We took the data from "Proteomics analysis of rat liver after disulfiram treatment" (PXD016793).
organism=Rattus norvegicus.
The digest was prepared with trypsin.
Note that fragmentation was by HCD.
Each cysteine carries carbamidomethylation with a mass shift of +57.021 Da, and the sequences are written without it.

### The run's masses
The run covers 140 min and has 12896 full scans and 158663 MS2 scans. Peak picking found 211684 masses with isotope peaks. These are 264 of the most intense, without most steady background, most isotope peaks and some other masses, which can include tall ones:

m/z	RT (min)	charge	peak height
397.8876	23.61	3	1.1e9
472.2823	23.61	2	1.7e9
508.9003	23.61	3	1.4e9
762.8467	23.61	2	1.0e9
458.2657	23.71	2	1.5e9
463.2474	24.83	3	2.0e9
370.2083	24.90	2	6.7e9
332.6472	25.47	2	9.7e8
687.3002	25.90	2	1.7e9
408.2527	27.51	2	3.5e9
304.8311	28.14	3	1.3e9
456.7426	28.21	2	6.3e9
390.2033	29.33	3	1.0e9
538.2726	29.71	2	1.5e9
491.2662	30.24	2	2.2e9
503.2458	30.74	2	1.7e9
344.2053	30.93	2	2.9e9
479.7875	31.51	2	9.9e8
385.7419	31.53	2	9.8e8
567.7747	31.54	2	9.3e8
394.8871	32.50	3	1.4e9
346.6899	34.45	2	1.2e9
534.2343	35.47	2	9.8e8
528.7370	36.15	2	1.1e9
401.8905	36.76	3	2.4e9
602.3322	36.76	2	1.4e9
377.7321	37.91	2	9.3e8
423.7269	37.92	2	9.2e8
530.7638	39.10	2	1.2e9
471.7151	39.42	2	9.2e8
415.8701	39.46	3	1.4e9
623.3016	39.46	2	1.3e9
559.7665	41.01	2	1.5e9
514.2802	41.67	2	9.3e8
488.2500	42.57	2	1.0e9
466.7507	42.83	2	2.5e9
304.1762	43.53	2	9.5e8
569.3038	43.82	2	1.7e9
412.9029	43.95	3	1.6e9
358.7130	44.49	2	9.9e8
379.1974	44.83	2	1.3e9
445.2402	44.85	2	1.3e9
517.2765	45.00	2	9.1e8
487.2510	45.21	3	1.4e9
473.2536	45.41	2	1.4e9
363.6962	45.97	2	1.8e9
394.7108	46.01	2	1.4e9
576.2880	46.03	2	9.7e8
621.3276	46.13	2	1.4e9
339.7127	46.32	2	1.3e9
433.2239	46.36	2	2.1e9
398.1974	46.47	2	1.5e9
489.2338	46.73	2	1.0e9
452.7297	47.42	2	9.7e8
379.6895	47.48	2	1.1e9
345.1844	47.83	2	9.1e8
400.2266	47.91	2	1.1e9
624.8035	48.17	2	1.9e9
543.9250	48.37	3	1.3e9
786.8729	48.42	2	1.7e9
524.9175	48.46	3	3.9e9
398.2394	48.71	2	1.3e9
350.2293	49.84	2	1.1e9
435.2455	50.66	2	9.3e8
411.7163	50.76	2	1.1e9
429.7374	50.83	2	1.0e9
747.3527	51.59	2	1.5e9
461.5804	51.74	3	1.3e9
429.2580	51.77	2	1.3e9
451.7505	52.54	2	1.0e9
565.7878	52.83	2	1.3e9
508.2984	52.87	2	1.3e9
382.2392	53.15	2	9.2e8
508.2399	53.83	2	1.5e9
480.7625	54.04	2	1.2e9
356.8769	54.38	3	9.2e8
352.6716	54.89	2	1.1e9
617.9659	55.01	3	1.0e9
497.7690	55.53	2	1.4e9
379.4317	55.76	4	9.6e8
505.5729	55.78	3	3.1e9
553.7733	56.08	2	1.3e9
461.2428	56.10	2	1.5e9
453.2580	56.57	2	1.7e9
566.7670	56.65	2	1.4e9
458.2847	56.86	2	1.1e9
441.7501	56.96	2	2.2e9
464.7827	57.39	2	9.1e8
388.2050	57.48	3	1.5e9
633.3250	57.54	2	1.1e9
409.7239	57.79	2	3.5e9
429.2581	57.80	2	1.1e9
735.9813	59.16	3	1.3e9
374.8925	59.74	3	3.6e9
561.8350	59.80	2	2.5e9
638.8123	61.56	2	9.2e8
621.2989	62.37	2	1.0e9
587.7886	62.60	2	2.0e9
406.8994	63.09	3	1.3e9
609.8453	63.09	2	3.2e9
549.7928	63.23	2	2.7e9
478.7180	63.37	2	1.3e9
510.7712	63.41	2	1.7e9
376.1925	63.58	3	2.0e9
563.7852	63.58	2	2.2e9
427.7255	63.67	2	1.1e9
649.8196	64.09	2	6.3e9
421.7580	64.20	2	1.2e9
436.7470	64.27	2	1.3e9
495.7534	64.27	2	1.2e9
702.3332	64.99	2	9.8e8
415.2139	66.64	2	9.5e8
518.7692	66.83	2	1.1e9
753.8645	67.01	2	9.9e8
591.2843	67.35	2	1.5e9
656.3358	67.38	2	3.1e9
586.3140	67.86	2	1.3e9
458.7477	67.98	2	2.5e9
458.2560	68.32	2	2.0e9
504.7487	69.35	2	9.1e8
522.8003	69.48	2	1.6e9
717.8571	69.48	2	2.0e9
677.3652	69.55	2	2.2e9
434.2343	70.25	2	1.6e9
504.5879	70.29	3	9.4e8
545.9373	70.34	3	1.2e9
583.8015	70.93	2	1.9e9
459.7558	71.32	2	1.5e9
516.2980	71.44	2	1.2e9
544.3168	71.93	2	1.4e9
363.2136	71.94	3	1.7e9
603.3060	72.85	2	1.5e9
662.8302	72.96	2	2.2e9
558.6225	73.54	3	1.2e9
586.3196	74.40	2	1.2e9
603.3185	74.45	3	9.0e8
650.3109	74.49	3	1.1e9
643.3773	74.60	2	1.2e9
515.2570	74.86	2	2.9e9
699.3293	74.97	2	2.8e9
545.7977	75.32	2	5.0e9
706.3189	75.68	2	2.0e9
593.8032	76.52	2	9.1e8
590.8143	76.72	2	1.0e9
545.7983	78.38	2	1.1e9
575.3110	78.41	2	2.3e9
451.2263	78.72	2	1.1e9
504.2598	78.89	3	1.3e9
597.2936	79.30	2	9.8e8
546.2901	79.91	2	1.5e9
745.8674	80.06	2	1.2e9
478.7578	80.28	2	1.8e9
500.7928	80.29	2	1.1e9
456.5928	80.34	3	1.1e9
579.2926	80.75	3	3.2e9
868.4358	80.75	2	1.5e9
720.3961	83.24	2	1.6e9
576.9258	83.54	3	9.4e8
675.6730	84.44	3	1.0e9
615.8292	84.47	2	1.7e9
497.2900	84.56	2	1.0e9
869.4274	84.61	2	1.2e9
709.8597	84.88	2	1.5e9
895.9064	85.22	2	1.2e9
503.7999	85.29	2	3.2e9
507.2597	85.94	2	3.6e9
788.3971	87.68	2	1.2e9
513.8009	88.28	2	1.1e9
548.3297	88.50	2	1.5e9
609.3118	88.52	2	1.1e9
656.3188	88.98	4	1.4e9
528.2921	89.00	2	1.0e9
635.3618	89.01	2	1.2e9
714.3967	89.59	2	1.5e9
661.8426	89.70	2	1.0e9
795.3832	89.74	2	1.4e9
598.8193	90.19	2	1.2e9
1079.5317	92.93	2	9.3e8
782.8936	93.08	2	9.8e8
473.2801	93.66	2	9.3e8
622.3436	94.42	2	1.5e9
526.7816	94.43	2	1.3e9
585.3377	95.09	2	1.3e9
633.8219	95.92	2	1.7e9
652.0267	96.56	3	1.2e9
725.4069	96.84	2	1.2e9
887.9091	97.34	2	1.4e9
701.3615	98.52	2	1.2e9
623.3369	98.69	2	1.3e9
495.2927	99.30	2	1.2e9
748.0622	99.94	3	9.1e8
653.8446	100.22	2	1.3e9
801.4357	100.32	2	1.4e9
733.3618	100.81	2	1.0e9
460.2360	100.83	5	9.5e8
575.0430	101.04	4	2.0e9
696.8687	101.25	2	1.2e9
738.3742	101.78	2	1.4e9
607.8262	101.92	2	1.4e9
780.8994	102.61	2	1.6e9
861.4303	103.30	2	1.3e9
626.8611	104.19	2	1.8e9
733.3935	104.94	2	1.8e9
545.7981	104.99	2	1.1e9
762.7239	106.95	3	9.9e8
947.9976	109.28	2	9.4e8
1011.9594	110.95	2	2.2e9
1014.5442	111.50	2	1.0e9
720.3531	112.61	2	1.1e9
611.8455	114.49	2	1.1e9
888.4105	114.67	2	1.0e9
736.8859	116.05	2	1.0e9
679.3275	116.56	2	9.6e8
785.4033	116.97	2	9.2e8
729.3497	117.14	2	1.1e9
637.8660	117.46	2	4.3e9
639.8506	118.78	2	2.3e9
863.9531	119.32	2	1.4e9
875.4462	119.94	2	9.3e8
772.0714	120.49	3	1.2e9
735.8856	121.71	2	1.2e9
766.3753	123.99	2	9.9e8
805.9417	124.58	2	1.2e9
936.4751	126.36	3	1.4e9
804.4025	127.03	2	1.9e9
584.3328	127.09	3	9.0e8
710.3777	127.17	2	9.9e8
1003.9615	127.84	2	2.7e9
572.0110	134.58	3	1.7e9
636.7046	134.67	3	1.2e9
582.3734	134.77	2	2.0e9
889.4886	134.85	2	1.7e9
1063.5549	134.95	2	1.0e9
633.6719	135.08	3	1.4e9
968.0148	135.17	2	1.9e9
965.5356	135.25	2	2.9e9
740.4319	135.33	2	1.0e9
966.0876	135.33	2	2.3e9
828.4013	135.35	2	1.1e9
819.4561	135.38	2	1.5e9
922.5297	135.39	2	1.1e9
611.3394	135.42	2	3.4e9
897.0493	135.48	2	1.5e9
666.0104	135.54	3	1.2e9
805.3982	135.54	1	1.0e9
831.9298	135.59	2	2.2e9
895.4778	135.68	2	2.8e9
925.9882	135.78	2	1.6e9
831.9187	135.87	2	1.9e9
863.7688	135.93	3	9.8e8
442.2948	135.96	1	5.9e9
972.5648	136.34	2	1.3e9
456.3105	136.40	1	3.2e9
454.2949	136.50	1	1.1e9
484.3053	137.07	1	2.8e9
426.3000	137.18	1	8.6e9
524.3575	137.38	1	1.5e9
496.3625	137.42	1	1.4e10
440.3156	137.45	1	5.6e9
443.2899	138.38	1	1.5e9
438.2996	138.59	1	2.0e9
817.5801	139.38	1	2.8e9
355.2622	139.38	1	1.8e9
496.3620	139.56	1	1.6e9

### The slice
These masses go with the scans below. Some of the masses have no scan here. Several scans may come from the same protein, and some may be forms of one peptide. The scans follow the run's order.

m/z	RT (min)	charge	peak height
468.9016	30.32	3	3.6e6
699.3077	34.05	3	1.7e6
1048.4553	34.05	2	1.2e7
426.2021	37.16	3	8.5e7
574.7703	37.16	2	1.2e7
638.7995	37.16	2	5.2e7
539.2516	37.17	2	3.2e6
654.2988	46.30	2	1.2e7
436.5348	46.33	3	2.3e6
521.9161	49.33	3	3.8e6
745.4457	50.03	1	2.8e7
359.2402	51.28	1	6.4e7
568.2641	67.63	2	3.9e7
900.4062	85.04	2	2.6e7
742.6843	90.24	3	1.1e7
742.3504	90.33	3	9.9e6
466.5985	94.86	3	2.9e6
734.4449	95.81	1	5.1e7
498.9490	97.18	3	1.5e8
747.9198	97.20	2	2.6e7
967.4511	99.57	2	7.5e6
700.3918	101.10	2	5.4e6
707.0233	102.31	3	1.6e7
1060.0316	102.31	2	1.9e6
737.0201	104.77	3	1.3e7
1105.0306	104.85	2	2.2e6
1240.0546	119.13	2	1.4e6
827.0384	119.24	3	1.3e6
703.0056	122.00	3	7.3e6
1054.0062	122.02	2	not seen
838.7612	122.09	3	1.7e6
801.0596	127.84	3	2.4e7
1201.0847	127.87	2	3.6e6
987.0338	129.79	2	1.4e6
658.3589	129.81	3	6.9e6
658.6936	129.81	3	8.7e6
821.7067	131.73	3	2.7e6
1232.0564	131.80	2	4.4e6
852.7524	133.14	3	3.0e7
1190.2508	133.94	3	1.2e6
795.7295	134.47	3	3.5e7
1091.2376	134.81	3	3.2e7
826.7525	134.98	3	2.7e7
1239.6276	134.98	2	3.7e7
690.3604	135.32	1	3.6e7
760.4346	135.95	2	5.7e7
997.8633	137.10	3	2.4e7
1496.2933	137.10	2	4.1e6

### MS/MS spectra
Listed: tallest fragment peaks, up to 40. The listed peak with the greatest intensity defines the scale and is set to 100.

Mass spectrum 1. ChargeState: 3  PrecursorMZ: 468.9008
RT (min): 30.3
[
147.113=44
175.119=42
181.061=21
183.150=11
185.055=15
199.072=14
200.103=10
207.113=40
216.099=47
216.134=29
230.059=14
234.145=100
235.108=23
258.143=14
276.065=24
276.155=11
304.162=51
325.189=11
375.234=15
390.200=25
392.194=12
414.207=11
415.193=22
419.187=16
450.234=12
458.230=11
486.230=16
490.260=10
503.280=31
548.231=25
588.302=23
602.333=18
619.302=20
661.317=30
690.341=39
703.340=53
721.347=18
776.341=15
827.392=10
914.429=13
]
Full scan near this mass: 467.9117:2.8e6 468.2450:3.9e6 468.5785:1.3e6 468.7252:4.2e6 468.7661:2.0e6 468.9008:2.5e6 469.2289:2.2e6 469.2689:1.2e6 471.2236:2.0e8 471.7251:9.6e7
Candidate sequences:
* KGAAYSHAEDSIR: very strong
Source protein: 2-hydroxyacyl-CoA lyase 1 (Hacl1, Q8CHM7)
Annotated peaks: y1 175.119 | y3 375.234 | y4 490.260 | y5 619.302 | y6 690.341 | y7 827.392 | y7^2 414.207 | y8 914.429

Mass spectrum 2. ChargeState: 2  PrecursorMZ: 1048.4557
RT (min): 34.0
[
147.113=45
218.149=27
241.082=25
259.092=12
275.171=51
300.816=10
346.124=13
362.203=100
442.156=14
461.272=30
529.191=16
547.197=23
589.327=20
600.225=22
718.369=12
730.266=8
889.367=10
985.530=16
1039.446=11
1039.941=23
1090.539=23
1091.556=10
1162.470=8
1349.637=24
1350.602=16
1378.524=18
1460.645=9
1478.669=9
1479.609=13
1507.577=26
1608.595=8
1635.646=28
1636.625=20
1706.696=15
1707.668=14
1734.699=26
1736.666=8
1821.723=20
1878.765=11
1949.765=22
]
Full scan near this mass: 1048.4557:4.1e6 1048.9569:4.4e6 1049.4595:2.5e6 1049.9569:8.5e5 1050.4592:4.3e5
Candidate sequences:
* (ac)-SESNSAEGSDRSEEQVSGAK: very strong
Source protein: 2-hydroxyacyl-CoA lyase 1 (Hacl1, Q8CHM7)
Annotated peaks: y1 147.113 | y2 218.149 | y3 275.171 | y4 362.203 | y5 461.272 | y6 589.327 | y7 718.369 | y10 1090.539 | y13 1349.637 | y14 1478.669 | b2 259.092 | b3 346.124 | b5 547.197 | b11 1162.470 | b13 1378.524 | b14 1507.577 | b15 1635.646 | b16 1734.699 | b17 1821.723 | b18 1878.765 | b19 1949.765 | y14-H2O 1460.645 | b2-H2O 241.082 | b4-H2O 442.156 | b5-H2O 529.191 | b6-H2O 600.225 | b7-NH3 730.266 | a16 1706.696 | p-H2O^2 1039.446 | p-NH3^2 1039.941

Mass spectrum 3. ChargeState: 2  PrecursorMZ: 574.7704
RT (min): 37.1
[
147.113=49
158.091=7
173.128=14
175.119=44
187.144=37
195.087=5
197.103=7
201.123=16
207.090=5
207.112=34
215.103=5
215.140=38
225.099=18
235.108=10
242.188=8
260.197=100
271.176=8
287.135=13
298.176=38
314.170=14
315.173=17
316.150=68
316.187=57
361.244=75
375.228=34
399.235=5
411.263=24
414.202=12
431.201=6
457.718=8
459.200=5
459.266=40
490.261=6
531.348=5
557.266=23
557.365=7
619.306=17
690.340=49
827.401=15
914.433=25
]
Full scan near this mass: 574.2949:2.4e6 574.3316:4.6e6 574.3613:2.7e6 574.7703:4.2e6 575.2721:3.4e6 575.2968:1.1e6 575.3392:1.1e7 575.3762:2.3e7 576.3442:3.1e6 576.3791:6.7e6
Against scan 1, the neutral mass is about 256.15 Da lighter. The peaks in common include that scan's y1, y3, y4, y5, y6, y7, y7^2 and y8.
Candidate sequences:
* AYSHAEDSIR: very strong
Source protein: 2-hydroxyacyl-CoA lyase 1 (Hacl1, Q8CHM7)
Annotated peaks: y1 175.119 | y3 375.228 | y4 490.261 | y5 619.306 | y6 690.340 | y7 827.401 | y7^2 414.202 | y8 914.433 | y8^2 457.718 | b2 235.108 | b4 459.200 | y1-NH3 158.091 | y2-NH3 271.176 | a2 207.112 | a4 431.201 | DSI internal 316.150

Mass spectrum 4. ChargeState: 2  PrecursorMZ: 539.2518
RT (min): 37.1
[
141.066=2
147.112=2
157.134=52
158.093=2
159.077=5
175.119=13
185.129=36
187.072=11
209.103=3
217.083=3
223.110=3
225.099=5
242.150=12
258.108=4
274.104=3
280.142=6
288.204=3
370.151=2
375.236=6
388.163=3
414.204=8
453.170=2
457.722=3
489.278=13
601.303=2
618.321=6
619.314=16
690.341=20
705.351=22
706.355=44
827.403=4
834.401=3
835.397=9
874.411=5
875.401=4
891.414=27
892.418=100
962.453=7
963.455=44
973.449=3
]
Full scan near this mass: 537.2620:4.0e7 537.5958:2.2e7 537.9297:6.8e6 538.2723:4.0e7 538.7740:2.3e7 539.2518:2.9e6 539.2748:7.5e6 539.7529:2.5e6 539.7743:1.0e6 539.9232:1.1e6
Compared with scan 3, this peptide measures about 71.04 Da lighter. The two peak together, so the shorter may have broken off the longer in the ion source. Recurring here: scan 3's y1, y3, y6, y7, y7^2 and y8^2. Moved by the same mass: that scan's b4 to 388.163 (b3 here).
Candidate sequences:
* YSHAEDSIR: very strong
Source protein: 2-hydroxyacyl-CoA lyase 1 (Hacl1, Q8CHM7)
Annotated peaks: y1 175.119 | y2 288.204 | y3 375.236 | y6 690.341 | y7 827.403 | y7^2 414.204 | y8^2 457.722 | b3 388.163 | y1-NH3 158.093 | b3-H2O 370.151 | a2 223.110

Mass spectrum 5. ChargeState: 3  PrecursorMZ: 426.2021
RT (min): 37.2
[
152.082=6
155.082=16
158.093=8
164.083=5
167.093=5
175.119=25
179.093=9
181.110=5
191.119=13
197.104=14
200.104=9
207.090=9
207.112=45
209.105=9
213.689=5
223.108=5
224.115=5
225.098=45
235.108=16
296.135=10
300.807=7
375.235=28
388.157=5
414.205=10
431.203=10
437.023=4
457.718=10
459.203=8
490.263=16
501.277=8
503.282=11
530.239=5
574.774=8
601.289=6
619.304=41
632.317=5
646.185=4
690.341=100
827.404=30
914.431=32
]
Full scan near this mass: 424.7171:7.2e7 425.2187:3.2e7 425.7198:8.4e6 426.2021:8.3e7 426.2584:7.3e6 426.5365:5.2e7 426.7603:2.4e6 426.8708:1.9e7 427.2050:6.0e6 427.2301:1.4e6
Compared with scan 3, the neutral mass is about 128.06 Da heavier. The two peak together, so the shorter may have broken off the longer in the ion source. The peaks in common include scan 3's y3, y4, y5, y6, y7, y7^2, y8 and y8^2.
Candidate sequences:
* GAAYSHAEDSIR: very strong
Source protein: 2-hydroxyacyl-CoA lyase 1 (Hacl1, Q8CHM7)
Annotated peaks: y1 175.119 | y3 375.235 | y4 490.263 | y5 619.304 | y6 690.341 | y7 827.404 | y7^2 414.205 | y8 914.431 | y8^2 457.718 | y10^2 574.774 | b3 200.104 | y1-NH3 158.093 | y5-H2O 601.289 | HA-CO internal 181.110 | SH-CO internal 197.104 | AY-CO internal 207.112 | HA internal 209.105 | SH internal 225.098 | AY internal 235.108 | SHA internal 296.135

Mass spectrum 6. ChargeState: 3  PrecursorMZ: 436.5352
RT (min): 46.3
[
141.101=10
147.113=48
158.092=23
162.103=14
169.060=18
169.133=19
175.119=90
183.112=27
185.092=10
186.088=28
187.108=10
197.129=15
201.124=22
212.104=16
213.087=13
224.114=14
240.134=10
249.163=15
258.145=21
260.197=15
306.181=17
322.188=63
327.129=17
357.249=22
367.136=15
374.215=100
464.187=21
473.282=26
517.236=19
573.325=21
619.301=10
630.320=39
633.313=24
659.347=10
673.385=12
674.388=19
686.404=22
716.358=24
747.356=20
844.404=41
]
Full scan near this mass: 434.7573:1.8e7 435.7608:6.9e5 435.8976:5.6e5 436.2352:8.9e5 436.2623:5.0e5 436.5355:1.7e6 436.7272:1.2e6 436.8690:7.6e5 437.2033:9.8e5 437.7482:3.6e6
Candidate sequences:
* PDNHPNCVGAAR: very strong
Source protein: 2-hydroxyacyl-CoA lyase 1 (Hacl1, Q8CHM7)
Annotated peaks: y1 175.119 | y4 374.215 | y5 473.282 | y6 633.313 | y7 747.356 | y8 844.404 | b2 213.087 | b3 327.129 | b4 464.187 | y1-NH3 158.092 | a2 185.092 | DNH internal 367.136

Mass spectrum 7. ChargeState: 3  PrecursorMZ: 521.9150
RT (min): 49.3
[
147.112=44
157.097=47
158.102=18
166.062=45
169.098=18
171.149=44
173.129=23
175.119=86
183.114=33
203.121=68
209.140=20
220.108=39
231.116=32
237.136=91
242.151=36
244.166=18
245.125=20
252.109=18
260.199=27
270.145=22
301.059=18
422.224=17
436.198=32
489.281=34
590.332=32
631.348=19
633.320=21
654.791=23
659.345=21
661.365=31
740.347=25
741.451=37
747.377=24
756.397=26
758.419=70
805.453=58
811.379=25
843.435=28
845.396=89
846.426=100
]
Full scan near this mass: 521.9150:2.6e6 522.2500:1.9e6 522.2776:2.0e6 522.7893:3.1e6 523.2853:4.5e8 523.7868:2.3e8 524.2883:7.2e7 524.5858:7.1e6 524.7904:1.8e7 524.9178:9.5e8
Candidate sequences:
* GVVPDNHPN(deam)CVGAAR: weak
Source protein: 2-hydroxyacyl-CoA lyase 1 (Hacl1, Q8CHM7), if the peptide is right
Annotated peaks: y1 175.119 | y6 633.320 | y8 845.396 | y12^2 654.791 | b2 157.097

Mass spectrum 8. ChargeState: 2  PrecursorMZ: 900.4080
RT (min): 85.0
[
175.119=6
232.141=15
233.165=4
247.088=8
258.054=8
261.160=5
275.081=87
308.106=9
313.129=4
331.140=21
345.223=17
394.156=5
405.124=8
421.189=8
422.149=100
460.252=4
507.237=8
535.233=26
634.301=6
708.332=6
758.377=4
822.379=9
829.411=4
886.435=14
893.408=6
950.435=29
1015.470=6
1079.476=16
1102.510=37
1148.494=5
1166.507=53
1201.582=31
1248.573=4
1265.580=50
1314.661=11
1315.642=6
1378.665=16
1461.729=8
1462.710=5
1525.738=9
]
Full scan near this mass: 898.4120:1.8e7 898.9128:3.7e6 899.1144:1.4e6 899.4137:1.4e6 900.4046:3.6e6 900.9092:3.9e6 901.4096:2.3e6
Candidate sequences:
* NCFIVSEGANTM(ox)DIGR: very strong
Source protein: 2-hydroxyacyl-CoA lyase 1 (Hacl1, Q8CHM7)
Annotated peaks: y1 175.119 | y2 232.141 | y3 345.223 | y4 460.252 | y6 708.332 | y7 822.379 | y8 893.408 | y9 950.435 | y10 1079.476 | y11 1166.507 | y12 1265.580 | y13 1378.665 | y14 1525.738 | b2 275.081 | b3 422.149 | b4 535.233 | b5 634.301 | y7-CH4SO 758.377 | y8-CH4SO 829.411 | y9-CH4SO 886.435 | y11-CH4SO 1102.510 | y11-H2O 1148.494 | y12-CH4SO 1201.582 | y13-CH4SO 1314.661 | y14-CH4SO 1461.729 | b2-NH3 258.054 | b3-NH3 405.124 | a2 247.088 | a3 394.156 | a4 507.237 | FI-CO internal 233.165 | FI internal 261.160 | CF internal 308.106 | CFI internal 421.189

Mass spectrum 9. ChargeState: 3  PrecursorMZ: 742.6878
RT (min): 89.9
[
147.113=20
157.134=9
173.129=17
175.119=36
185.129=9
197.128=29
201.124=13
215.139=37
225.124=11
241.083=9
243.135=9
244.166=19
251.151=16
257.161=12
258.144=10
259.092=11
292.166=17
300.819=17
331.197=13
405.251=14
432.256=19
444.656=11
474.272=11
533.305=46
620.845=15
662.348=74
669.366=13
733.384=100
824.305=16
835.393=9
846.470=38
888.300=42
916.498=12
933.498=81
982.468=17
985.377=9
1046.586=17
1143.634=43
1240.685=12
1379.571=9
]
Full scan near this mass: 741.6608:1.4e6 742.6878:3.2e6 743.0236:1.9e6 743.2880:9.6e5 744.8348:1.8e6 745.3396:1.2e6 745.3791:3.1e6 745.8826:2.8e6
Candidate sequences:
* YKECCM(ox)PPPLSLAETSAVR selected as M+1: very strong
Source protein: 2-hydroxyacyl-CoA lyase 1 (Hacl1, Q8CHM7)
Annotated peaks: y1 175.119 | y4 432.256 | y5 533.305 | y6 662.348 | y7 733.384 | y8 846.470 | y9 933.498 | y10 1046.586 | y11 1143.634 | y12 1240.685 | y12^2 620.845 | y13^2 669.366 | b2 292.166 | b6 888.300 | b6^2 444.656 | b11 1379.571 | y2-NH3 257.161 | b6-CH4SO 824.305 | LA-CO internal 157.134 | LS-CO internal 173.129 | LA internal 185.129 | LS internal 201.124 | KE internal 258.144 | PPPL internal 405.251

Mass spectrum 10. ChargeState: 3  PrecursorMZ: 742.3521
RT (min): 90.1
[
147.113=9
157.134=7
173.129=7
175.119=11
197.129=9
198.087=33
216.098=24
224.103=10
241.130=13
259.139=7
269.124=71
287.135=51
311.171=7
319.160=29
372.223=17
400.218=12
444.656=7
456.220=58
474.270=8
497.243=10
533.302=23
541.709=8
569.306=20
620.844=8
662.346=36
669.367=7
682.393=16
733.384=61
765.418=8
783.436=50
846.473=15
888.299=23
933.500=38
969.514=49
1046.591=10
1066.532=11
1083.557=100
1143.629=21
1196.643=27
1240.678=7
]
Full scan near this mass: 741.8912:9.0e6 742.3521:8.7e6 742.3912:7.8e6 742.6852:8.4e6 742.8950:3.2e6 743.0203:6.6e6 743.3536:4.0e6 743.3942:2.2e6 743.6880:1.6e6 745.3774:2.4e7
Candidate sequences:
* YKECCM(ox)PPPLSLAETSAVR: very strong
Source protein: 2-hydroxyacyl-CoA lyase 1 (Hacl1, Q8CHM7)
Annotated peaks: y1 175.119 | y5 533.302 | y6 662.346 | y7 733.384 | y8 846.473 | y9 933.500 | y10 1046.591 | y11 1143.629 | y12 1240.678 | y12^2 620.844 | y13^2 669.367 | b6 888.299 | b6^2 444.656 | b8^2 541.709

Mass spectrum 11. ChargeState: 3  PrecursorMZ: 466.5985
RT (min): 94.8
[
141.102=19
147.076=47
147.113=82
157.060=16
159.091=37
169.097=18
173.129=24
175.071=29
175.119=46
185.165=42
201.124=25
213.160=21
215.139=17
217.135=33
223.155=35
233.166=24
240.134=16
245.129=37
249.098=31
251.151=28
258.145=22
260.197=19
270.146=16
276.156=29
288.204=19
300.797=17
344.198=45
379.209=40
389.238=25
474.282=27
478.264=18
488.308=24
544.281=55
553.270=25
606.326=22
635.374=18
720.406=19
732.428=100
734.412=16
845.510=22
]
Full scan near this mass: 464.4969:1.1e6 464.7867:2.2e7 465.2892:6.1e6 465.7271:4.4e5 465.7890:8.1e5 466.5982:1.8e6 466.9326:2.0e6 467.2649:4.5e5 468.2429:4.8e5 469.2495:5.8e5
Candidate sequences:
* SSIQHIPFVIEK: very strong
Source protein: 2-hydroxyacyl-CoA lyase 1 (Hacl1, Q8CHM7)
Annotated peaks: y1 147.113 | y2 276.156 | y3 389.238 | y4 488.308 | y5 635.374 | y6 732.428 | y7 845.510 | b2 175.071 | b5 553.270 | y2-H2O 258.145 | b2-H2O 157.060 | b3-H2O 270.146 | a2 147.076 | PFV internal 344.198 | IQH internal 379.209

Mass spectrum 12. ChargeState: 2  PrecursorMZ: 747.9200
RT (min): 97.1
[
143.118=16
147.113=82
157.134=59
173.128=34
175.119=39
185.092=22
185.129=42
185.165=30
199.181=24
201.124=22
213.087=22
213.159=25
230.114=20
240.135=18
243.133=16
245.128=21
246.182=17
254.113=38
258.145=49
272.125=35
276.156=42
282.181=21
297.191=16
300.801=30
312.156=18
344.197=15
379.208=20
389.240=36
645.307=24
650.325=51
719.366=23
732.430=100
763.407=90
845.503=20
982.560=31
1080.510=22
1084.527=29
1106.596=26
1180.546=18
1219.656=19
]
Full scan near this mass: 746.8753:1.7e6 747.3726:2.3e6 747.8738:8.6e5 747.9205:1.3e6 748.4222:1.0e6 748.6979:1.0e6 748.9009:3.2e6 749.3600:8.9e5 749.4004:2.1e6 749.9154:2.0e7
Against scan 11, the neutral mass is about 97.05 Da heavier. Shared peaks include that scan's y1, y2, y3, y6 and y7. Moved by the same mass: that scan's b2 to 272.125 (b3 here), b5 to 650.325 (b6 here).
Candidate sequences:
* PSSIQHIPFVIEK: very strong
Source protein: 2-hydroxyacyl-CoA lyase 1 (Hacl1, Q8CHM7)
Annotated peaks: y1 147.113 | y2 276.156 | y3 389.240 | y6 732.430 | y7 845.503 | y8 982.560 | b2 185.092 | b3 272.125 | b6 650.325 | b7 763.407 | b10 1106.596 | y2-H2O 258.145 | b3-H2O 254.113 | SI-CO internal 173.128 | VI-CO internal 185.165 | SI internal 201.124 | VI internal 213.159 | IE internal 243.133 | PF internal 245.128 | PFV internal 344.197 | IQH internal 379.208

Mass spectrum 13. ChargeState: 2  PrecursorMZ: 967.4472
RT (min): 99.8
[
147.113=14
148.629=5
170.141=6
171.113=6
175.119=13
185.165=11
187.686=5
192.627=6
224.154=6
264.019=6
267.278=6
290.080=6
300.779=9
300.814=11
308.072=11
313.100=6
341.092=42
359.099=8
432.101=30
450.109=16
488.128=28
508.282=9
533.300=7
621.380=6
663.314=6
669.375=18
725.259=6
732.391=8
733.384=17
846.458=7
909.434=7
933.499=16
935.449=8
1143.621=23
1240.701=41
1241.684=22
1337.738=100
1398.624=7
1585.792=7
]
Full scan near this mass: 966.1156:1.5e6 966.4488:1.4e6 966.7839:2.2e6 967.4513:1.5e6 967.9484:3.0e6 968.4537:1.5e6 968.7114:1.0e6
Compared with scan 10, the neutral mass is about 291.15 Da lighter. Shared peaks include scan 10's y1, y5, y7, y8, y9, y12 and y13^2.
Candidate sequences:
* ECCM(ox)PPPLSLAETSAVR: very strong
Source protein: 2-hydroxyacyl-CoA lyase 1 (Hacl1, Q8CHM7)
Annotated peaks: y1 175.119 | y5 533.300 | y7 733.384 | y8 846.458 | y9 933.499 | y12 1240.701 | y13 1337.738 | y13^2 669.375 | b2 290.080 | b3 450.109 | b3-H2O 432.101 | p-CH4SO^2 935.449 | AV internal 171.113 | CM(ox) internal 308.072

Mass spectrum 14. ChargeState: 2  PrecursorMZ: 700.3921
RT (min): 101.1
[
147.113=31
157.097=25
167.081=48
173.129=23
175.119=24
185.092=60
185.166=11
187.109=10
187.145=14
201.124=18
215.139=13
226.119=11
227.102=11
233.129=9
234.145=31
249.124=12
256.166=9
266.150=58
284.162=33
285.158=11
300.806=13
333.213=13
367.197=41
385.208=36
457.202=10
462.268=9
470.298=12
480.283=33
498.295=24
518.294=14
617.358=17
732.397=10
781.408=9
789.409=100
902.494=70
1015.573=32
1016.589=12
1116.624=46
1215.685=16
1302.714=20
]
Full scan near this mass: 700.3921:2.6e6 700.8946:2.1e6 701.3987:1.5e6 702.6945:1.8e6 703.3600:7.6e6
Candidate sequences:
* PSVTLLGDVNAVSK: very strong
Source protein: 2-hydroxyacyl-CoA lyase 1 (Hacl1, Q8CHM7)
Annotated peaks: y1 147.113 | y2 234.145 | y3 333.213 | y5 518.294 | y6 617.358 | y7 732.397 | y8 789.409 | y9 902.494 | y10 1015.573 | y11 1116.624 | y12 1215.685 | y13 1302.714 | b2 185.092 | b3 284.162 | b4 385.208 | b5 498.295 | b2-H2O 167.081 | b3-H2O 266.150 | b4-H2O 367.197 | b5-H2O 480.283 | a2 157.097 | a3 256.166 | a5 470.298 | VT-CO internal 173.129 | SV internal 187.109 | TL-CO internal 187.145 | VT internal 201.124 | TL internal 215.139 | VNA internal 285.158

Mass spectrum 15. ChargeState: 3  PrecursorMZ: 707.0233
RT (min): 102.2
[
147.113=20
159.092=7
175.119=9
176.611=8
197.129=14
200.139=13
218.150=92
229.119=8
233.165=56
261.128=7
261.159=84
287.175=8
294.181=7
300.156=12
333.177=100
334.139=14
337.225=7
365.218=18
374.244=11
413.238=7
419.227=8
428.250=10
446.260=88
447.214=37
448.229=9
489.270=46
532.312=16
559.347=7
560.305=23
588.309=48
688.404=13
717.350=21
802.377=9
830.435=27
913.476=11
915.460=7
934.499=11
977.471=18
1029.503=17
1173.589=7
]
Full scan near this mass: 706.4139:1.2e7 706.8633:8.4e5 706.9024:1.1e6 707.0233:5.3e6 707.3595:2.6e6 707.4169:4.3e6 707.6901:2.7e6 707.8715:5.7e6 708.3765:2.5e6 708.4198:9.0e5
Candidate sequences:
* DTSKPCLINIM(ox)IEPQSTR: strong
Source protein: 2-hydroxyacyl-CoA lyase 1 (Hacl1, Q8CHM7)
Annotated peaks: y1 175.119 | y5 588.309 | y6 717.350 | y7 830.435 | y8 977.471 | b7 802.377 | b8 915.460 | b9 1029.503 | y8-CH4SO 913.476

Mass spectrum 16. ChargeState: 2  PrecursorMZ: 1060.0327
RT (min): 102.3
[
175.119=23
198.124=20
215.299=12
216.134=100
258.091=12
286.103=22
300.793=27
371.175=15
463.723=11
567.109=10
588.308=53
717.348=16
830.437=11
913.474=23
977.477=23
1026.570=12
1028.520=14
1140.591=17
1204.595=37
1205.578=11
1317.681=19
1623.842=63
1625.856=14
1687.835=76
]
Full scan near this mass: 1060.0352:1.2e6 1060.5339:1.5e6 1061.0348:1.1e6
Same neutral mass as scan 15, in a different charge state and at about the same time. Recurring here: that scan's y1, y5, y6, y7 and y8.
Candidate sequences:
* DTSKPCLINIM(ox)IEPQSTR: strong
Source protein: 2-hydroxyacyl-CoA lyase 1 (Hacl1, Q8CHM7)
Annotated peaks: y1 175.119 | y5 588.308 | y6 717.348 | y7 830.437 | y8 977.477 | y10 1204.595 | y11 1317.681 | y14 1687.835 | y8-CH4SO 913.474 | y10-CH4SO 1140.591 | y14-CH4SO 1623.842 | b3-H2O 286.103 | SK-H2O internal 198.124 | SK internal 216.134 | PC internal 258.091 | PCL internal 371.175

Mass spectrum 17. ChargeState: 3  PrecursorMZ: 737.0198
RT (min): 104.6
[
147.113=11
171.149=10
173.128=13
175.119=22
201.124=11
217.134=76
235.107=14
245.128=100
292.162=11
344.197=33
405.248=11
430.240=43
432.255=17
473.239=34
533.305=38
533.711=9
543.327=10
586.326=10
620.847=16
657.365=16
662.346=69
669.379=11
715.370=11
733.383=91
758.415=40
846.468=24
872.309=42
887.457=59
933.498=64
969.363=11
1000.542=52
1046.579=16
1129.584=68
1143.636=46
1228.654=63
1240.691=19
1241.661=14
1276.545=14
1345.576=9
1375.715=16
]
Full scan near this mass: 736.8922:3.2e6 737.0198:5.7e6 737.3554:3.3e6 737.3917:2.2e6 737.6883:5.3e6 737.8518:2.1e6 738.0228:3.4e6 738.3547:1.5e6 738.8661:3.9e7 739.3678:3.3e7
Against scan 10, this peptide measures about 16.00 Da lighter. Recurring here: that scan's y7, y8, y9, y10, y11, y12, y12^2 and y13^2. Shifted by that mass, divided by the ion's charge: that scan's b6 to 872.309, b8^2 to 533.711.
Candidate sequences:
* YKECCMPPPLSLAETSAVR: very strong
Source protein: 2-hydroxyacyl-CoA lyase 1 (Hacl1, Q8CHM7)
Annotated peaks: y1 175.119 | y4 432.255 | y5 533.305 | y6 662.346 | y7 733.383 | y8 846.468 | y9 933.498 | y10 1046.579 | y11 1143.636 | y12 1240.691 | y12^2 620.847 | y13^2 669.379 | b2 292.162 | b6 872.309 | b7 969.363 | b8^2 533.711 | b10 1276.545 | y7-H2O 715.370 | b11-H2O 1345.576 | LS-CO internal 173.128 | LS internal 201.124 | PPPL internal 405.248
Another precursor seems to contribute: PFVELETNLPASR [z=2] - b2 245.128 | b3 344.197 | y4 430.240 | b4 473.239 | y5 543.327 | b5 586.326 | y6 657.365 | y7 758.415 | y8 887.457 | y9 1000.542 | y10 1129.584 | y11 1228.654 | y12 1375.715

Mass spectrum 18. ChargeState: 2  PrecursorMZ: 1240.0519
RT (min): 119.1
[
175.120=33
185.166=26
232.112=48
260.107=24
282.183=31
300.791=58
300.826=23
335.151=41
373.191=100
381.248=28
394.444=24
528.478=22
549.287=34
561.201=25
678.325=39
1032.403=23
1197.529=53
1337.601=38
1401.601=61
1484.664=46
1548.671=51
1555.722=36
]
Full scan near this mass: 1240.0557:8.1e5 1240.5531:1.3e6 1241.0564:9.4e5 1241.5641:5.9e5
Candidate sequences:
* VICVEGDSAFGFSGM(ox)EVETICR: strong
Source protein: 2-hydroxyacyl-CoA lyase 1 (Hacl1, Q8CHM7)
Annotated peaks: y1 175.120 | y2 335.151 | y4 549.287 | y5 678.325 | y10 1197.529 | b3 373.191 | y14-CH4SO 1555.722 | a2 185.166 | CV-CO internal 232.112 | CV internal 260.107

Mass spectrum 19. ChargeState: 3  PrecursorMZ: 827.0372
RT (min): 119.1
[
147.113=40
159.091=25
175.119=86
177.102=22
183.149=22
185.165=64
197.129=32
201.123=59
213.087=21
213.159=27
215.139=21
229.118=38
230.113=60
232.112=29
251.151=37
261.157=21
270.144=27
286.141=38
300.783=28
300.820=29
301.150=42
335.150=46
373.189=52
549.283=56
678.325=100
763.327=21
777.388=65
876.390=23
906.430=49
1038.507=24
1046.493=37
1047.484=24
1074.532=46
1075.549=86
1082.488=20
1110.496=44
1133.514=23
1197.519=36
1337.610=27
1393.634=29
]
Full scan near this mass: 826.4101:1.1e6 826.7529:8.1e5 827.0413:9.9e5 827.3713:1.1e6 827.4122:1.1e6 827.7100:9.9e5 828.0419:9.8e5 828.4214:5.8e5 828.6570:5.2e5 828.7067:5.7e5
Same neutral mass as scan 18, in a different charge state and at about the same time. Recurring here: that scan's b3, y1, y2, y4, y5 and y10.
Candidate sequences:
* VICVEGDSAFGFSGM(ox)EVETICR: strong
Source protein: 2-hydroxyacyl-CoA lyase 1 (Hacl1, Q8CHM7)
Annotated peaks: y1 175.119 | y2 335.150 | y4 549.283 | y5 678.325 | y6 777.388 | y7 906.430 | y9 1110.496 | y10 1197.519 | b2 213.159 | b3 373.189 | y9-CH4SO 1046.493 | y12-CH4SO 1337.610 | a2 185.165 | VEG internal 286.141

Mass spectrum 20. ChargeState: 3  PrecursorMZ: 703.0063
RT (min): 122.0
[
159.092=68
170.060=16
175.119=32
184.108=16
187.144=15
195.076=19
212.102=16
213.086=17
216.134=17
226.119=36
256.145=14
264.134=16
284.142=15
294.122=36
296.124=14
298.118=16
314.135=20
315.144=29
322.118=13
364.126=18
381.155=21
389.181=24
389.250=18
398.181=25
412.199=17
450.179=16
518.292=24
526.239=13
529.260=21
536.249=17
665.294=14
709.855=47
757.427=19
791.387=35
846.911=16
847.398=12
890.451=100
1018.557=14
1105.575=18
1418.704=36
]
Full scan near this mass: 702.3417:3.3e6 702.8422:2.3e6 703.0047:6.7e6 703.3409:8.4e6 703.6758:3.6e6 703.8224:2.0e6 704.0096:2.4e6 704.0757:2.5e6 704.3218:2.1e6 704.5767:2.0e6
Candidate sequences:
* NPWQYPTDSKWWETLR: very strong
Source protein: 2-hydroxyacyl-CoA lyase 1 (Hacl1, Q8CHM7)
Annotated peaks: y1 175.119 | y3 389.250 | y4 518.292 | y6 890.451 | y8 1105.575 | y11 1418.704 | y11^2 709.855 | y12^2 791.387 | b2 212.102 | b3 398.181 | b4 526.239 | b2-NH3 195.076 | b3-NH3 381.155 | a2 184.108 | SK internal 216.134 | PTD-H2O internal 296.124 | PTD internal 314.135 | WQ internal 315.144 | QYP internal 389.181 | PWQ internal 412.199 | PTDSK internal 529.260 | imm(W) 159.092

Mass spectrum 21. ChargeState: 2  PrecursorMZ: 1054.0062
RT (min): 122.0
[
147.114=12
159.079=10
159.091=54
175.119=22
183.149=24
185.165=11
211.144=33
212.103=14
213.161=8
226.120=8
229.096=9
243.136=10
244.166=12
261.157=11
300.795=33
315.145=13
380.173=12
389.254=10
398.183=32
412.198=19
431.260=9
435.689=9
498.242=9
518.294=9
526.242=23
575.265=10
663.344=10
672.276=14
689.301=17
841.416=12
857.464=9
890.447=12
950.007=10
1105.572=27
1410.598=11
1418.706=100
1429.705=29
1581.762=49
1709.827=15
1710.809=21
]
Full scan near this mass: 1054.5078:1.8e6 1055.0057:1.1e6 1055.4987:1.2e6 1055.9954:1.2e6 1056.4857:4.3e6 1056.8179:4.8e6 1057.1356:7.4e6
The same neutral mass as scan 20, at another charge and at about the same time. The peaks in common include that scan's b3, b4, y1, y3, y4, y6, y8 and y11.
Candidate sequences:
* NPWQYPTDSKWWETLR: very strong
Source protein: 2-hydroxyacyl-CoA lyase 1 (Hacl1, Q8CHM7)
Annotated peaks: y1 175.119 | y3 389.254 | y4 518.294 | y6 890.447 | y8 1105.572 | y11 1418.706 | y12 1581.762 | y13 1709.827 | b2 212.103 | b3 398.183 | b4 526.242 | b5 689.301 | b3-H2O 380.173 | b5-NH3 672.276 | a4 498.242 | WQ internal 315.145 | PWQ internal 412.198 | PWQY internal 575.265 | imm(W) 159.091

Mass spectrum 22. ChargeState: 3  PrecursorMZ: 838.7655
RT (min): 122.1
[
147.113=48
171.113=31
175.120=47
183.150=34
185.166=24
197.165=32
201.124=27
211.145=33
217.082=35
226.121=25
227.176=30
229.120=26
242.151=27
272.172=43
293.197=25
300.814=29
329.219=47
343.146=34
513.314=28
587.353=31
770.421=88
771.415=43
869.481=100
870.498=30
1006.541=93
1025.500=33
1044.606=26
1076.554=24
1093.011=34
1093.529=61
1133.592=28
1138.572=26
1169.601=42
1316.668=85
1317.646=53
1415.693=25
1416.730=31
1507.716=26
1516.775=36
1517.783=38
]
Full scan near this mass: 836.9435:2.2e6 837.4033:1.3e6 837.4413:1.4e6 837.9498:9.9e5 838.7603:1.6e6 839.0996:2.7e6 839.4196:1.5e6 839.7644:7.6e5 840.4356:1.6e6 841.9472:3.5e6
Candidate sequences:
* KSLPMNYYTVFYHVQEQLPR selected as M+1: strong
Source protein: 2-hydroxyacyl-CoA lyase 1 (Hacl1, Q8CHM7)
Annotated peaks: y1 175.120 | y2 272.172 | y4 513.314 | y6 770.421 | y7 869.481 | y8 1006.541 | y9 1169.601 | y10 1316.668 | y12 1516.775 | y17^2 1093.011 | b3 329.219 | b12 1507.716 | LP-CO internal 183.150 | SL internal 201.124 | LP internal 211.145 | QL internal 242.151 | y12 M+1 1517.783

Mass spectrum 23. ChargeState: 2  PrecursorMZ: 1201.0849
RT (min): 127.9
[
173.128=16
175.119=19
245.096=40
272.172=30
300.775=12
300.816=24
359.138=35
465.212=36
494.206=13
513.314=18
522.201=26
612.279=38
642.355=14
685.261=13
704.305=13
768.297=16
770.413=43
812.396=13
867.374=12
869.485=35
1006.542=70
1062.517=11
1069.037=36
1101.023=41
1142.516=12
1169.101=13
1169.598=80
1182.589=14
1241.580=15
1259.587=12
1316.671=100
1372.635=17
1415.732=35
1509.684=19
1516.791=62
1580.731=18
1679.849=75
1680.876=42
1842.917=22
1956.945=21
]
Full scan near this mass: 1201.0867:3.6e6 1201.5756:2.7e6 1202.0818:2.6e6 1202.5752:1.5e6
Candidate sequences:
* SLPM(ox)NYYTVFYHVQEQLPR: very strong
Source protein: 2-hydroxyacyl-CoA lyase 1 (Hacl1, Q8CHM7)
Annotated peaks: y1 175.119 | y2 272.172 | y4 513.314 | y5 642.355 | y6 770.413 | y7 869.485 | y8 1006.542 | y9 1169.598 | y10 1316.671 | y11 1415.732 | y12 1516.791 | y13 1679.849 | y14 1842.917 | y15 1956.945 | y17^2 1101.023 | b6-H2O 704.305 | b7-H2O 867.374 | a2 173.128 | PM(ox) internal 245.096 | PM(ox)N internal 359.138 | PM(ox)NY internal 522.201 | PM(ox)NYY internal 685.261

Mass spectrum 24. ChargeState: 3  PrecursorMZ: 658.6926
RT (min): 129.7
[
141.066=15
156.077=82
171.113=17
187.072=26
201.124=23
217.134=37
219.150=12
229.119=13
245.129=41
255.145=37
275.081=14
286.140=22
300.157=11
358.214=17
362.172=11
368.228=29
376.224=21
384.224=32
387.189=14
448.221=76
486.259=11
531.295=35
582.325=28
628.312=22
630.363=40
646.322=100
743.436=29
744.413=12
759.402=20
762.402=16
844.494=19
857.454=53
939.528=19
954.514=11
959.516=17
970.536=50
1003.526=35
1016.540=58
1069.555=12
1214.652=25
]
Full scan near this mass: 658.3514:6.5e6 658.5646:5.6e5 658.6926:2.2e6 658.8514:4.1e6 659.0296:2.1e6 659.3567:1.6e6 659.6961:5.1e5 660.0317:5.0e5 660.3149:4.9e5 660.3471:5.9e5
Candidate sequences:
* KLVELCNLPFLPTPM(ox)GK selected as M+1: strong
Source protein: 2-hydroxyacyl-CoA lyase 1 (Hacl1, Q8CHM7)
Annotated peaks: y4 448.221 | y6 646.322 | y7 759.402 | y9 1003.526 | b7 857.454 | b8 970.536 | b10 1214.652 | y4-CH4SO 384.224 | y6-CH4SO 582.325 | y6-H2O 628.312 | y9-CH4SO 939.528 | LPF internal 358.214

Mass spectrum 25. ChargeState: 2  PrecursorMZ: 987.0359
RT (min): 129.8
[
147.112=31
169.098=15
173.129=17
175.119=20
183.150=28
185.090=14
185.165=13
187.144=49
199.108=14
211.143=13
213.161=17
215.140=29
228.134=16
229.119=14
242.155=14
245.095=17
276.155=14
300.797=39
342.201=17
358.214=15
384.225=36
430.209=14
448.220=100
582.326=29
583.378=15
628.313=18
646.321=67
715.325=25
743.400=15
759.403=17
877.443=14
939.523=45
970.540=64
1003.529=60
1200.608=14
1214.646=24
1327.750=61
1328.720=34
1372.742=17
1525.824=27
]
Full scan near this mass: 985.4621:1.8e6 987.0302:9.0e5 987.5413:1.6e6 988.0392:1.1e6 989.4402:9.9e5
Candidate sequences:
* KLVELCNLPFLPTPM(ox)GK: strong
Source protein: 2-hydroxyacyl-CoA lyase 1 (Hacl1, Q8CHM7)
Annotated peaks: y1 147.112 | y4 448.220 | y6 646.321 | y7 759.403 | y9 1003.529 | b5 583.378 | b6 743.400 | b8 970.540 | b10 1214.646 | b11 1327.750 | b13 1525.824 | y4-CH4SO 384.225 | y4-H2O 430.209 | y6-CH4SO 582.326 | y6-H2O 628.313 | y9-CH4SO 939.523 | LP-CO internal 183.150 | PT internal 199.108 | LP internal 211.143 | NL internal 228.134 | VE internal 229.119 | PM(ox) internal 245.095 | LVE internal 342.201

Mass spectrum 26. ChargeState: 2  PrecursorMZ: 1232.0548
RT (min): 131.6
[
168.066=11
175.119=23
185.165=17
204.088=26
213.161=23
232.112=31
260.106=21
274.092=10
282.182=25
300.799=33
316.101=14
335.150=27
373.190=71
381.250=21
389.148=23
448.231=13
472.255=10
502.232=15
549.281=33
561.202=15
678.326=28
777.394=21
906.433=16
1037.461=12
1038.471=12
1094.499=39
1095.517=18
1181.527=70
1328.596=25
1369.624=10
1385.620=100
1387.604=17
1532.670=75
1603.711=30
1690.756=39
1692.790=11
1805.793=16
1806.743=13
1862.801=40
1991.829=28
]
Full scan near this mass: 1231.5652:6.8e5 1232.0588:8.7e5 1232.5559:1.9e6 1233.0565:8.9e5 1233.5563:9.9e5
Compared with scan 18, the neutral mass is about 15.99 Da lighter. Recurring here: scan 18's b3, y1, y2, y4 and y5. Moved by the same mass: that scan's y10 to 1181.527.
Candidate sequences:
* VICVEGDSAFGFSGMEVETICR: very strong
Source protein: 2-hydroxyacyl-CoA lyase 1 (Hacl1, Q8CHM7)
Annotated peaks: y1 175.119 | y2 335.150 | y3 448.231 | y4 549.281 | y5 678.326 | y6 777.394 | y7 906.433 | y8 1037.461 | y9 1094.499 | y10 1181.527 | y11 1328.596 | y12 1385.620 | y13 1532.670 | y14 1603.711 | y15 1690.756 | y16 1805.793 | y17 1862.801 | y18 1991.829 | b2 213.161 | b3 373.190 | b4 472.255 | b13 1369.624 | a2 185.165 | CV-CO internal 232.112 | CV internal 260.106 | CVE internal 389.148 | ICVE internal 502.232 | y8 M+1 1038.471

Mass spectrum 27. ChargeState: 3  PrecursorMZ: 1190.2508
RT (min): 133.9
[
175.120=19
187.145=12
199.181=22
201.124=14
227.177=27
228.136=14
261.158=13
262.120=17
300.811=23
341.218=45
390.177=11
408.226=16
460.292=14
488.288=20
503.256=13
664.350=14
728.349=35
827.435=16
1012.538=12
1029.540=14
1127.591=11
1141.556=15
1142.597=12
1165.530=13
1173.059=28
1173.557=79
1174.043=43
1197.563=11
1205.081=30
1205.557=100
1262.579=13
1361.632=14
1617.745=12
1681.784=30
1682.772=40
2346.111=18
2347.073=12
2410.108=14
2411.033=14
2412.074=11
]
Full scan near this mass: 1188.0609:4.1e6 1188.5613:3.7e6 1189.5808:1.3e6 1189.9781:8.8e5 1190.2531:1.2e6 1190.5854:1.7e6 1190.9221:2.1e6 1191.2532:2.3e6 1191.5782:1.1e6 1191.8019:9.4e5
Candidate sequences:
* ILNFQGTATTIPPM(ox)CLLPNSHYEQVM(ox)TAFGGK: weak
Source protein: 2-hydroxyacyl-CoA lyase 1 (Hacl1, Q8CHM7), if the peptide is right
Annotated peaks: y3 261.158 | y4 408.226 | y15 1681.784 | b2 227.177 | b3 341.218 | b4 488.288 | b8-H2O 827.435 | b10-H2O 1029.540 | a2 199.181 | a4 460.292 | FGG internal 262.120 | NFQ internal 390.177 | PPM(ox)CLL internal 728.349

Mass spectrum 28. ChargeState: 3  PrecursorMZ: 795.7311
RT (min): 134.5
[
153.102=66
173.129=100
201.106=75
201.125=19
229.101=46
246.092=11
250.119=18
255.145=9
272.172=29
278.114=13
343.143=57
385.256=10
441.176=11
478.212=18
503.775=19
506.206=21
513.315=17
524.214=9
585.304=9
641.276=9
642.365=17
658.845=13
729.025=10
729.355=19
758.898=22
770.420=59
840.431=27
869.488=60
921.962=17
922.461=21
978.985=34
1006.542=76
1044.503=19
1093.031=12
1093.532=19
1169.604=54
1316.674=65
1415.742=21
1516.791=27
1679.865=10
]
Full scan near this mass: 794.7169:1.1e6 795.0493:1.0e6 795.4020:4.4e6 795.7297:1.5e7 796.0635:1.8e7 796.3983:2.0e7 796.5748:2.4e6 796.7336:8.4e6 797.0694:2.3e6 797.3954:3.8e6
Against scan 23, this peptide measures about 15.98 Da lighter. Recurring here: scan 23's y6, y7, y8, y9, y10, y11, y12 and y13. Shifted by that mass, divided by the ion's charge: that scan's y17^2 to 1093.031.
Candidate sequences:
* SLPMNYYTVFYHVQEQLPR: very strong
Source protein: 2-hydroxyacyl-CoA lyase 1 (Hacl1, Q8CHM7)
Annotated peaks: y2 272.172 | y3 385.256 | y4 513.315 | y6 770.420 | y7 869.488 | y8 1006.542 | y8^2 503.775 | y9 1169.604 | y9^2 585.304 | y10 1316.674 | y10^2 658.845 | y11 1415.742 | y12 1516.791 | y12^2 758.898 | y13 1679.865 | y13^2 840.431 | y14^2 921.962 | y15^2 978.985 | y16^2 1044.503 | y17^2 1093.031 | y17^3 729.025 | b2 201.125 | y2-NH3 255.145 | a2 173.129 | PM-CO internal 201.106 | PM internal 229.101 | MN internal 246.092 | NY-CO internal 250.119 | NY internal 278.114 | PMN internal 343.143 | NYY internal 441.176 | PMNY internal 506.206 | y17^3 M+1 729.355 | y14^2 M+1 922.461 | y17^2 M+1 1093.532

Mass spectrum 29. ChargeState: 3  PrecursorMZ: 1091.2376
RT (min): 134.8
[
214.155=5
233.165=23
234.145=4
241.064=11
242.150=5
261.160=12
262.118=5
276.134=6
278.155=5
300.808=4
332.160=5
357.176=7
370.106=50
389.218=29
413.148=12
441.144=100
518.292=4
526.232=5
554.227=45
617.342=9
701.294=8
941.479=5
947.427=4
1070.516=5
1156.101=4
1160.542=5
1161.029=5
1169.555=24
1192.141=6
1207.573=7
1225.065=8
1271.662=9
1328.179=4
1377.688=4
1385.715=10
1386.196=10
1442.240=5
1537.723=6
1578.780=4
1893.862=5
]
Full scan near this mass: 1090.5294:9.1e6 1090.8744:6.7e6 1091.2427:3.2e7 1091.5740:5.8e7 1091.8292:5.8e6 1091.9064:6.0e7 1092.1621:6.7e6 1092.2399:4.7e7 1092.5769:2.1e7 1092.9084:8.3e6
Candidate sequences:
* FIQIDICAEELGNNVRPSVTLLGDVNAVSK: strong
Source protein: 2-hydroxyacyl-CoA lyase 1 (Hacl1, Q8CHM7)
Annotated peaks: y2 234.145 | y5 518.292 | y22^2 1156.101 | y24^2 1271.662 | y26^2 1385.715 | y27^2 1442.240 | b2 261.160 | b3 389.218 | b24^2 1328.179 | b25^2 1377.688 | a2 233.165 | QID internal 357.176

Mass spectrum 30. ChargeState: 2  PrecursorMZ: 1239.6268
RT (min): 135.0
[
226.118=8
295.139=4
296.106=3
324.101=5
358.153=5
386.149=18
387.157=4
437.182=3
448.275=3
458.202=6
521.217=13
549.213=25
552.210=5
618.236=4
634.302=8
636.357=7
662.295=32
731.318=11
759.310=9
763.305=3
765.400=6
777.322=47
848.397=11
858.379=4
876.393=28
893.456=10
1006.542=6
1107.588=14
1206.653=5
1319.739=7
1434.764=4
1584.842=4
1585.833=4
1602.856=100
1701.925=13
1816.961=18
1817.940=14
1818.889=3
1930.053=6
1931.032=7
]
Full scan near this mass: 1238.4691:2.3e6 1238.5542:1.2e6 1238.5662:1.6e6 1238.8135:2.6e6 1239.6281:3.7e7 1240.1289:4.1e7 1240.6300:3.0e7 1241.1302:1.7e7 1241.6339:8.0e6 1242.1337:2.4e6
Candidate sequences:
* PGACYIDVPADLVTLQESTTSIK: very strong
Source protein: 2-hydroxyacyl-CoA lyase 1 (Hacl1, Q8CHM7)
Annotated peaks: y4 448.275 | y6 636.357 | y7 765.400 | y8 893.456 | y9 1006.542 | y10 1107.588 | y11 1206.653 | y12 1319.739 | y13 1434.764 | y15 1602.856 | y16 1701.925 | y17 1816.961 | b3 226.118 | b4 386.149 | b5 549.213 | b6 662.295 | b7 777.322 | b8 876.393 | y15-H2O 1584.842 | y15-NH3 1585.833 | b7-H2O 759.310 | b8-H2O 858.379 | a4 358.153 | a5 521.217 | a6 634.302 | a8 848.397 | CY-CO internal 296.106 | CY internal 324.101 | CYI internal 437.182 | CYID internal 552.210

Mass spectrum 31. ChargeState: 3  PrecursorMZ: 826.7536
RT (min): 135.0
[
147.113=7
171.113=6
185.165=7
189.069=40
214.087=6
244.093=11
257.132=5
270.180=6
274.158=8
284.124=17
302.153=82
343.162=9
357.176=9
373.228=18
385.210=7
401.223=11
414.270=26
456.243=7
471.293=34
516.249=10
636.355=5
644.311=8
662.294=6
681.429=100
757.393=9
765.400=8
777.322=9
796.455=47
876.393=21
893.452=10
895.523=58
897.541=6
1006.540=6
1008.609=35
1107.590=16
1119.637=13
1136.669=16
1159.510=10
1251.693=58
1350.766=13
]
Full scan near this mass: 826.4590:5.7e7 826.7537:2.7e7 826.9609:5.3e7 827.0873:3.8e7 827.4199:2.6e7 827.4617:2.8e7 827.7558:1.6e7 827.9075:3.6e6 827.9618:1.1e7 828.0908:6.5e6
Same neutral mass as scan 30, in a different charge state and at about the same time. The peaks in common include scan 30's b6, b7, b8, y6, y7, y8, y9 and y10.
Candidate sequences:
* PGACYIDVPADLVTLQESTTSIK: strong
Source protein: 2-hydroxyacyl-CoA lyase 1 (Hacl1, Q8CHM7)
Annotated peaks: y1 147.113 | y6 636.355 | y7 765.400 | y8 893.452 | y9 1006.540 | y10 1107.590 | b6 662.294 | b7 777.322 | b8 876.393 | b11 1159.510

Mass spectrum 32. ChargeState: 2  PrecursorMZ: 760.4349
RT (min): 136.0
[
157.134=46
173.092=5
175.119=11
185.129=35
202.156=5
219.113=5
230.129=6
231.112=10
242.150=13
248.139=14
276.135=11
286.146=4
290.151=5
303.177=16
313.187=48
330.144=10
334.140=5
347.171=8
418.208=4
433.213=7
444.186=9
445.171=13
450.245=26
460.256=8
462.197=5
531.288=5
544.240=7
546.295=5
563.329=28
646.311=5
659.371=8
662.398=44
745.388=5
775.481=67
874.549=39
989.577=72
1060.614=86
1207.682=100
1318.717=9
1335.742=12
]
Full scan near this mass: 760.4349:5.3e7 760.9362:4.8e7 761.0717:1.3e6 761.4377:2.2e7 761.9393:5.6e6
Candidate sequences:
* ALQFADVIVLFGAR: very strong
Source protein: 2-hydroxyacyl-CoA lyase 1 (Hacl1, Q8CHM7)
Annotated peaks: y1 175.119 | y3 303.177 | y4 450.245 | y5 563.329 | y6 662.398 | y7 775.481 | y8 874.549 | y9 989.577 | y10 1060.614 | y11 1207.682 | y12 1335.742 | b2 185.129 | b3 313.187 | b4 460.256 | b5 531.288 | b7 745.388 | y12-NH3 1318.717 | y12-H2O^2 659.371 | a2 157.134 | FA internal 219.113 | LQ internal 242.150 | QF-CO internal 248.139 | QF internal 276.135 | FAD internal 334.140 | QFA internal 347.171 | QFAD internal 462.197

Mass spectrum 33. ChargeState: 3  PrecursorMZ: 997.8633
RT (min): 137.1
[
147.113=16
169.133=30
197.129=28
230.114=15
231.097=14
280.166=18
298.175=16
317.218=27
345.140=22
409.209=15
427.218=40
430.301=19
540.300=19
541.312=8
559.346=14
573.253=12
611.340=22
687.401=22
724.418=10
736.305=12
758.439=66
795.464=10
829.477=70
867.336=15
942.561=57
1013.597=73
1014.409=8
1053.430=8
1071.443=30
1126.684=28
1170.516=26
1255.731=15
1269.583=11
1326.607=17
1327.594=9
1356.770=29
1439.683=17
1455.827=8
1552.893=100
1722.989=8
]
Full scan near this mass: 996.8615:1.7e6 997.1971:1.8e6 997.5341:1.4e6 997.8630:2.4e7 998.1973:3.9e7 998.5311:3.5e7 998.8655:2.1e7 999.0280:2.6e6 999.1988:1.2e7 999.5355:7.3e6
Candidate sequences:
* TQDVEYMFGVVGIPVTEIALAAQELGIK: very strong
Source protein: 2-hydroxyacyl-CoA lyase 1 (Hacl1, Q8CHM7)
Annotated peaks: y1 147.113 | y3 317.218 | y4 430.301 | y5 559.346 | y6 687.401 | y7 758.439 | y8 829.477 | y9 942.561 | y10 1013.597 | y11 1126.684 | y12 1255.731 | y13 1356.770 | y14 1455.827 | y15 1552.893 | y17 1722.989 | b2 230.114 | b3 345.140 | b5 573.253 | b6 736.305 | b9 1071.443 | b10 1170.516 | b11 1269.583 | b12 1326.607 | b13 1439.683 | b9-H2O 1053.430 | PV-CO internal 169.133 | PV internal 197.129 | TE internal 231.097 | PVT-H2O internal 280.166 | PVT internal 298.175 | PVTE internal 427.218 | PVTEI internal 540.300 | PVTEIA internal 611.340

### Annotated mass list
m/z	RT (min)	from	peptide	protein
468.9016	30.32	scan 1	KGAAYSHAEDSIR	Hacl1
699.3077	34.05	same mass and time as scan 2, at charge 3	(ac)-SESNSAEGSDRSEEQVSGAK	Hacl1
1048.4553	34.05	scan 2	(ac)-SESNSAEGSDRSEEQVSGAK	Hacl1
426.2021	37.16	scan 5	GAAYSHAEDSIR	Hacl1
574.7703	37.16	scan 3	AYSHAEDSIR	Hacl1
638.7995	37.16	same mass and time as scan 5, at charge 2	GAAYSHAEDSIR	Hacl1
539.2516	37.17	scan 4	YSHAEDSIR	Hacl1
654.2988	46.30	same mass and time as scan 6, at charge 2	PDNHPNCVGAAR	Hacl1
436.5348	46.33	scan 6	PDNHPNCVGAAR	Hacl1
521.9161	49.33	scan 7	GVVPDNHPN(deam)CVGAAR (uncertain)	Hacl1, if the peptide is right
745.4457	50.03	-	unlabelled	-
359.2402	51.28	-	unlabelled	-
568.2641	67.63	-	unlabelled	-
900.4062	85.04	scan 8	NCFIVSEGANTM(ox)DIGR	Hacl1
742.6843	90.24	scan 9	YKECCM(ox)PPPLSLAETSAVR selected as M+1	Hacl1
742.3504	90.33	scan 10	YKECCM(ox)PPPLSLAETSAVR	Hacl1
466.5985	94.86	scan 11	SSIQHIPFVIEK	Hacl1
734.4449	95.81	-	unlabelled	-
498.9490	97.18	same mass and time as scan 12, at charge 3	PSSIQHIPFVIEK	Hacl1
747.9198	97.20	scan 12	PSSIQHIPFVIEK	Hacl1
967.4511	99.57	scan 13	ECCM(ox)PPPLSLAETSAVR	Hacl1
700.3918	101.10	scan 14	PSVTLLGDVNAVSK	Hacl1
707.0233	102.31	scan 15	DTSKPCLINIM(ox)IEPQSTR	Hacl1
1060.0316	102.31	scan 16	DTSKPCLINIM(ox)IEPQSTR	Hacl1
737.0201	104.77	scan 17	YKECCMPPPLSLAETSAVR	Hacl1
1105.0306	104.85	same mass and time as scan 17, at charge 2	YKECCMPPPLSLAETSAVR	Hacl1
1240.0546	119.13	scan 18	VICVEGDSAFGFSGM(ox)EVETICR	Hacl1
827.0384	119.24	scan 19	VICVEGDSAFGFSGM(ox)EVETICR	Hacl1
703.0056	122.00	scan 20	NPWQYPTDSKWWETLR	Hacl1
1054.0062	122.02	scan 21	NPWQYPTDSKWWETLR	Hacl1
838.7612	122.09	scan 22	KSLPMNYYTVFYHVQEQLPR selected as M+1	Hacl1
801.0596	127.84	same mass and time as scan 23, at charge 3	SLPM(ox)NYYTVFYHVQEQLPR	Hacl1
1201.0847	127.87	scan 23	SLPM(ox)NYYTVFYHVQEQLPR	Hacl1
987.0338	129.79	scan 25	KLVELCNLPFLPTPM(ox)GK	Hacl1
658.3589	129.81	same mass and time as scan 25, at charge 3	KLVELCNLPFLPTPM(ox)GK	Hacl1
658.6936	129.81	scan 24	KLVELCNLPFLPTPM(ox)GK selected as M+1	Hacl1
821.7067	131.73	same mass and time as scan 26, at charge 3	VICVEGDSAFGFSGMEVETICR	Hacl1
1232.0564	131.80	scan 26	VICVEGDSAFGFSGMEVETICR	Hacl1
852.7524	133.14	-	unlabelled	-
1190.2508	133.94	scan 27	ILNFQGTATTIPPM(ox)CLLPNSHYEQVM(ox)TAFGGK (uncertain)	Hacl1, if the peptide is right
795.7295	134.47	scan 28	SLPMNYYTVFYHVQEQLPR	Hacl1
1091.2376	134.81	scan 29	FIQIDICAEELGNNVRPSVTLLGDVNAVSK	Hacl1
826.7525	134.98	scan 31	PGACYIDVPADLVTLQESTTSIK	Hacl1
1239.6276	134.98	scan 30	PGACYIDVPADLVTLQESTTSIK	Hacl1
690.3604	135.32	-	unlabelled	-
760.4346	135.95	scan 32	ALQFADVIVLFGAR	Hacl1
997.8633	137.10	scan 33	TQDVEYMFGVVGIPVTEIALAAQELGIK	Hacl1
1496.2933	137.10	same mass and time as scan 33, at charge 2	TQDVEYMFGVVGIPVTEIALAAQELGIK	Hacl1

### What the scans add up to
- Scans 1, 2, 3, 4, 5, 6, 8, 9, 10, 11, 12, 13, 14, 15, 16, 17, 18, 19, 20, 21, 22, 23, 24, 25, 26, 28, 29, 30, 31, 32 and 33: 22 peptides of 2-hydroxyacyl-CoA lyase 1 (Hacl1, Q8CHM7). These scans cover residues 2-21, 29-56, 144-156, 166-207, 225-254, 258-269, 272-285, 304-333, 342-357, 374-409, 452-473 and 551-568 of its 581 residues. Scans 7 and 27 may belong here too.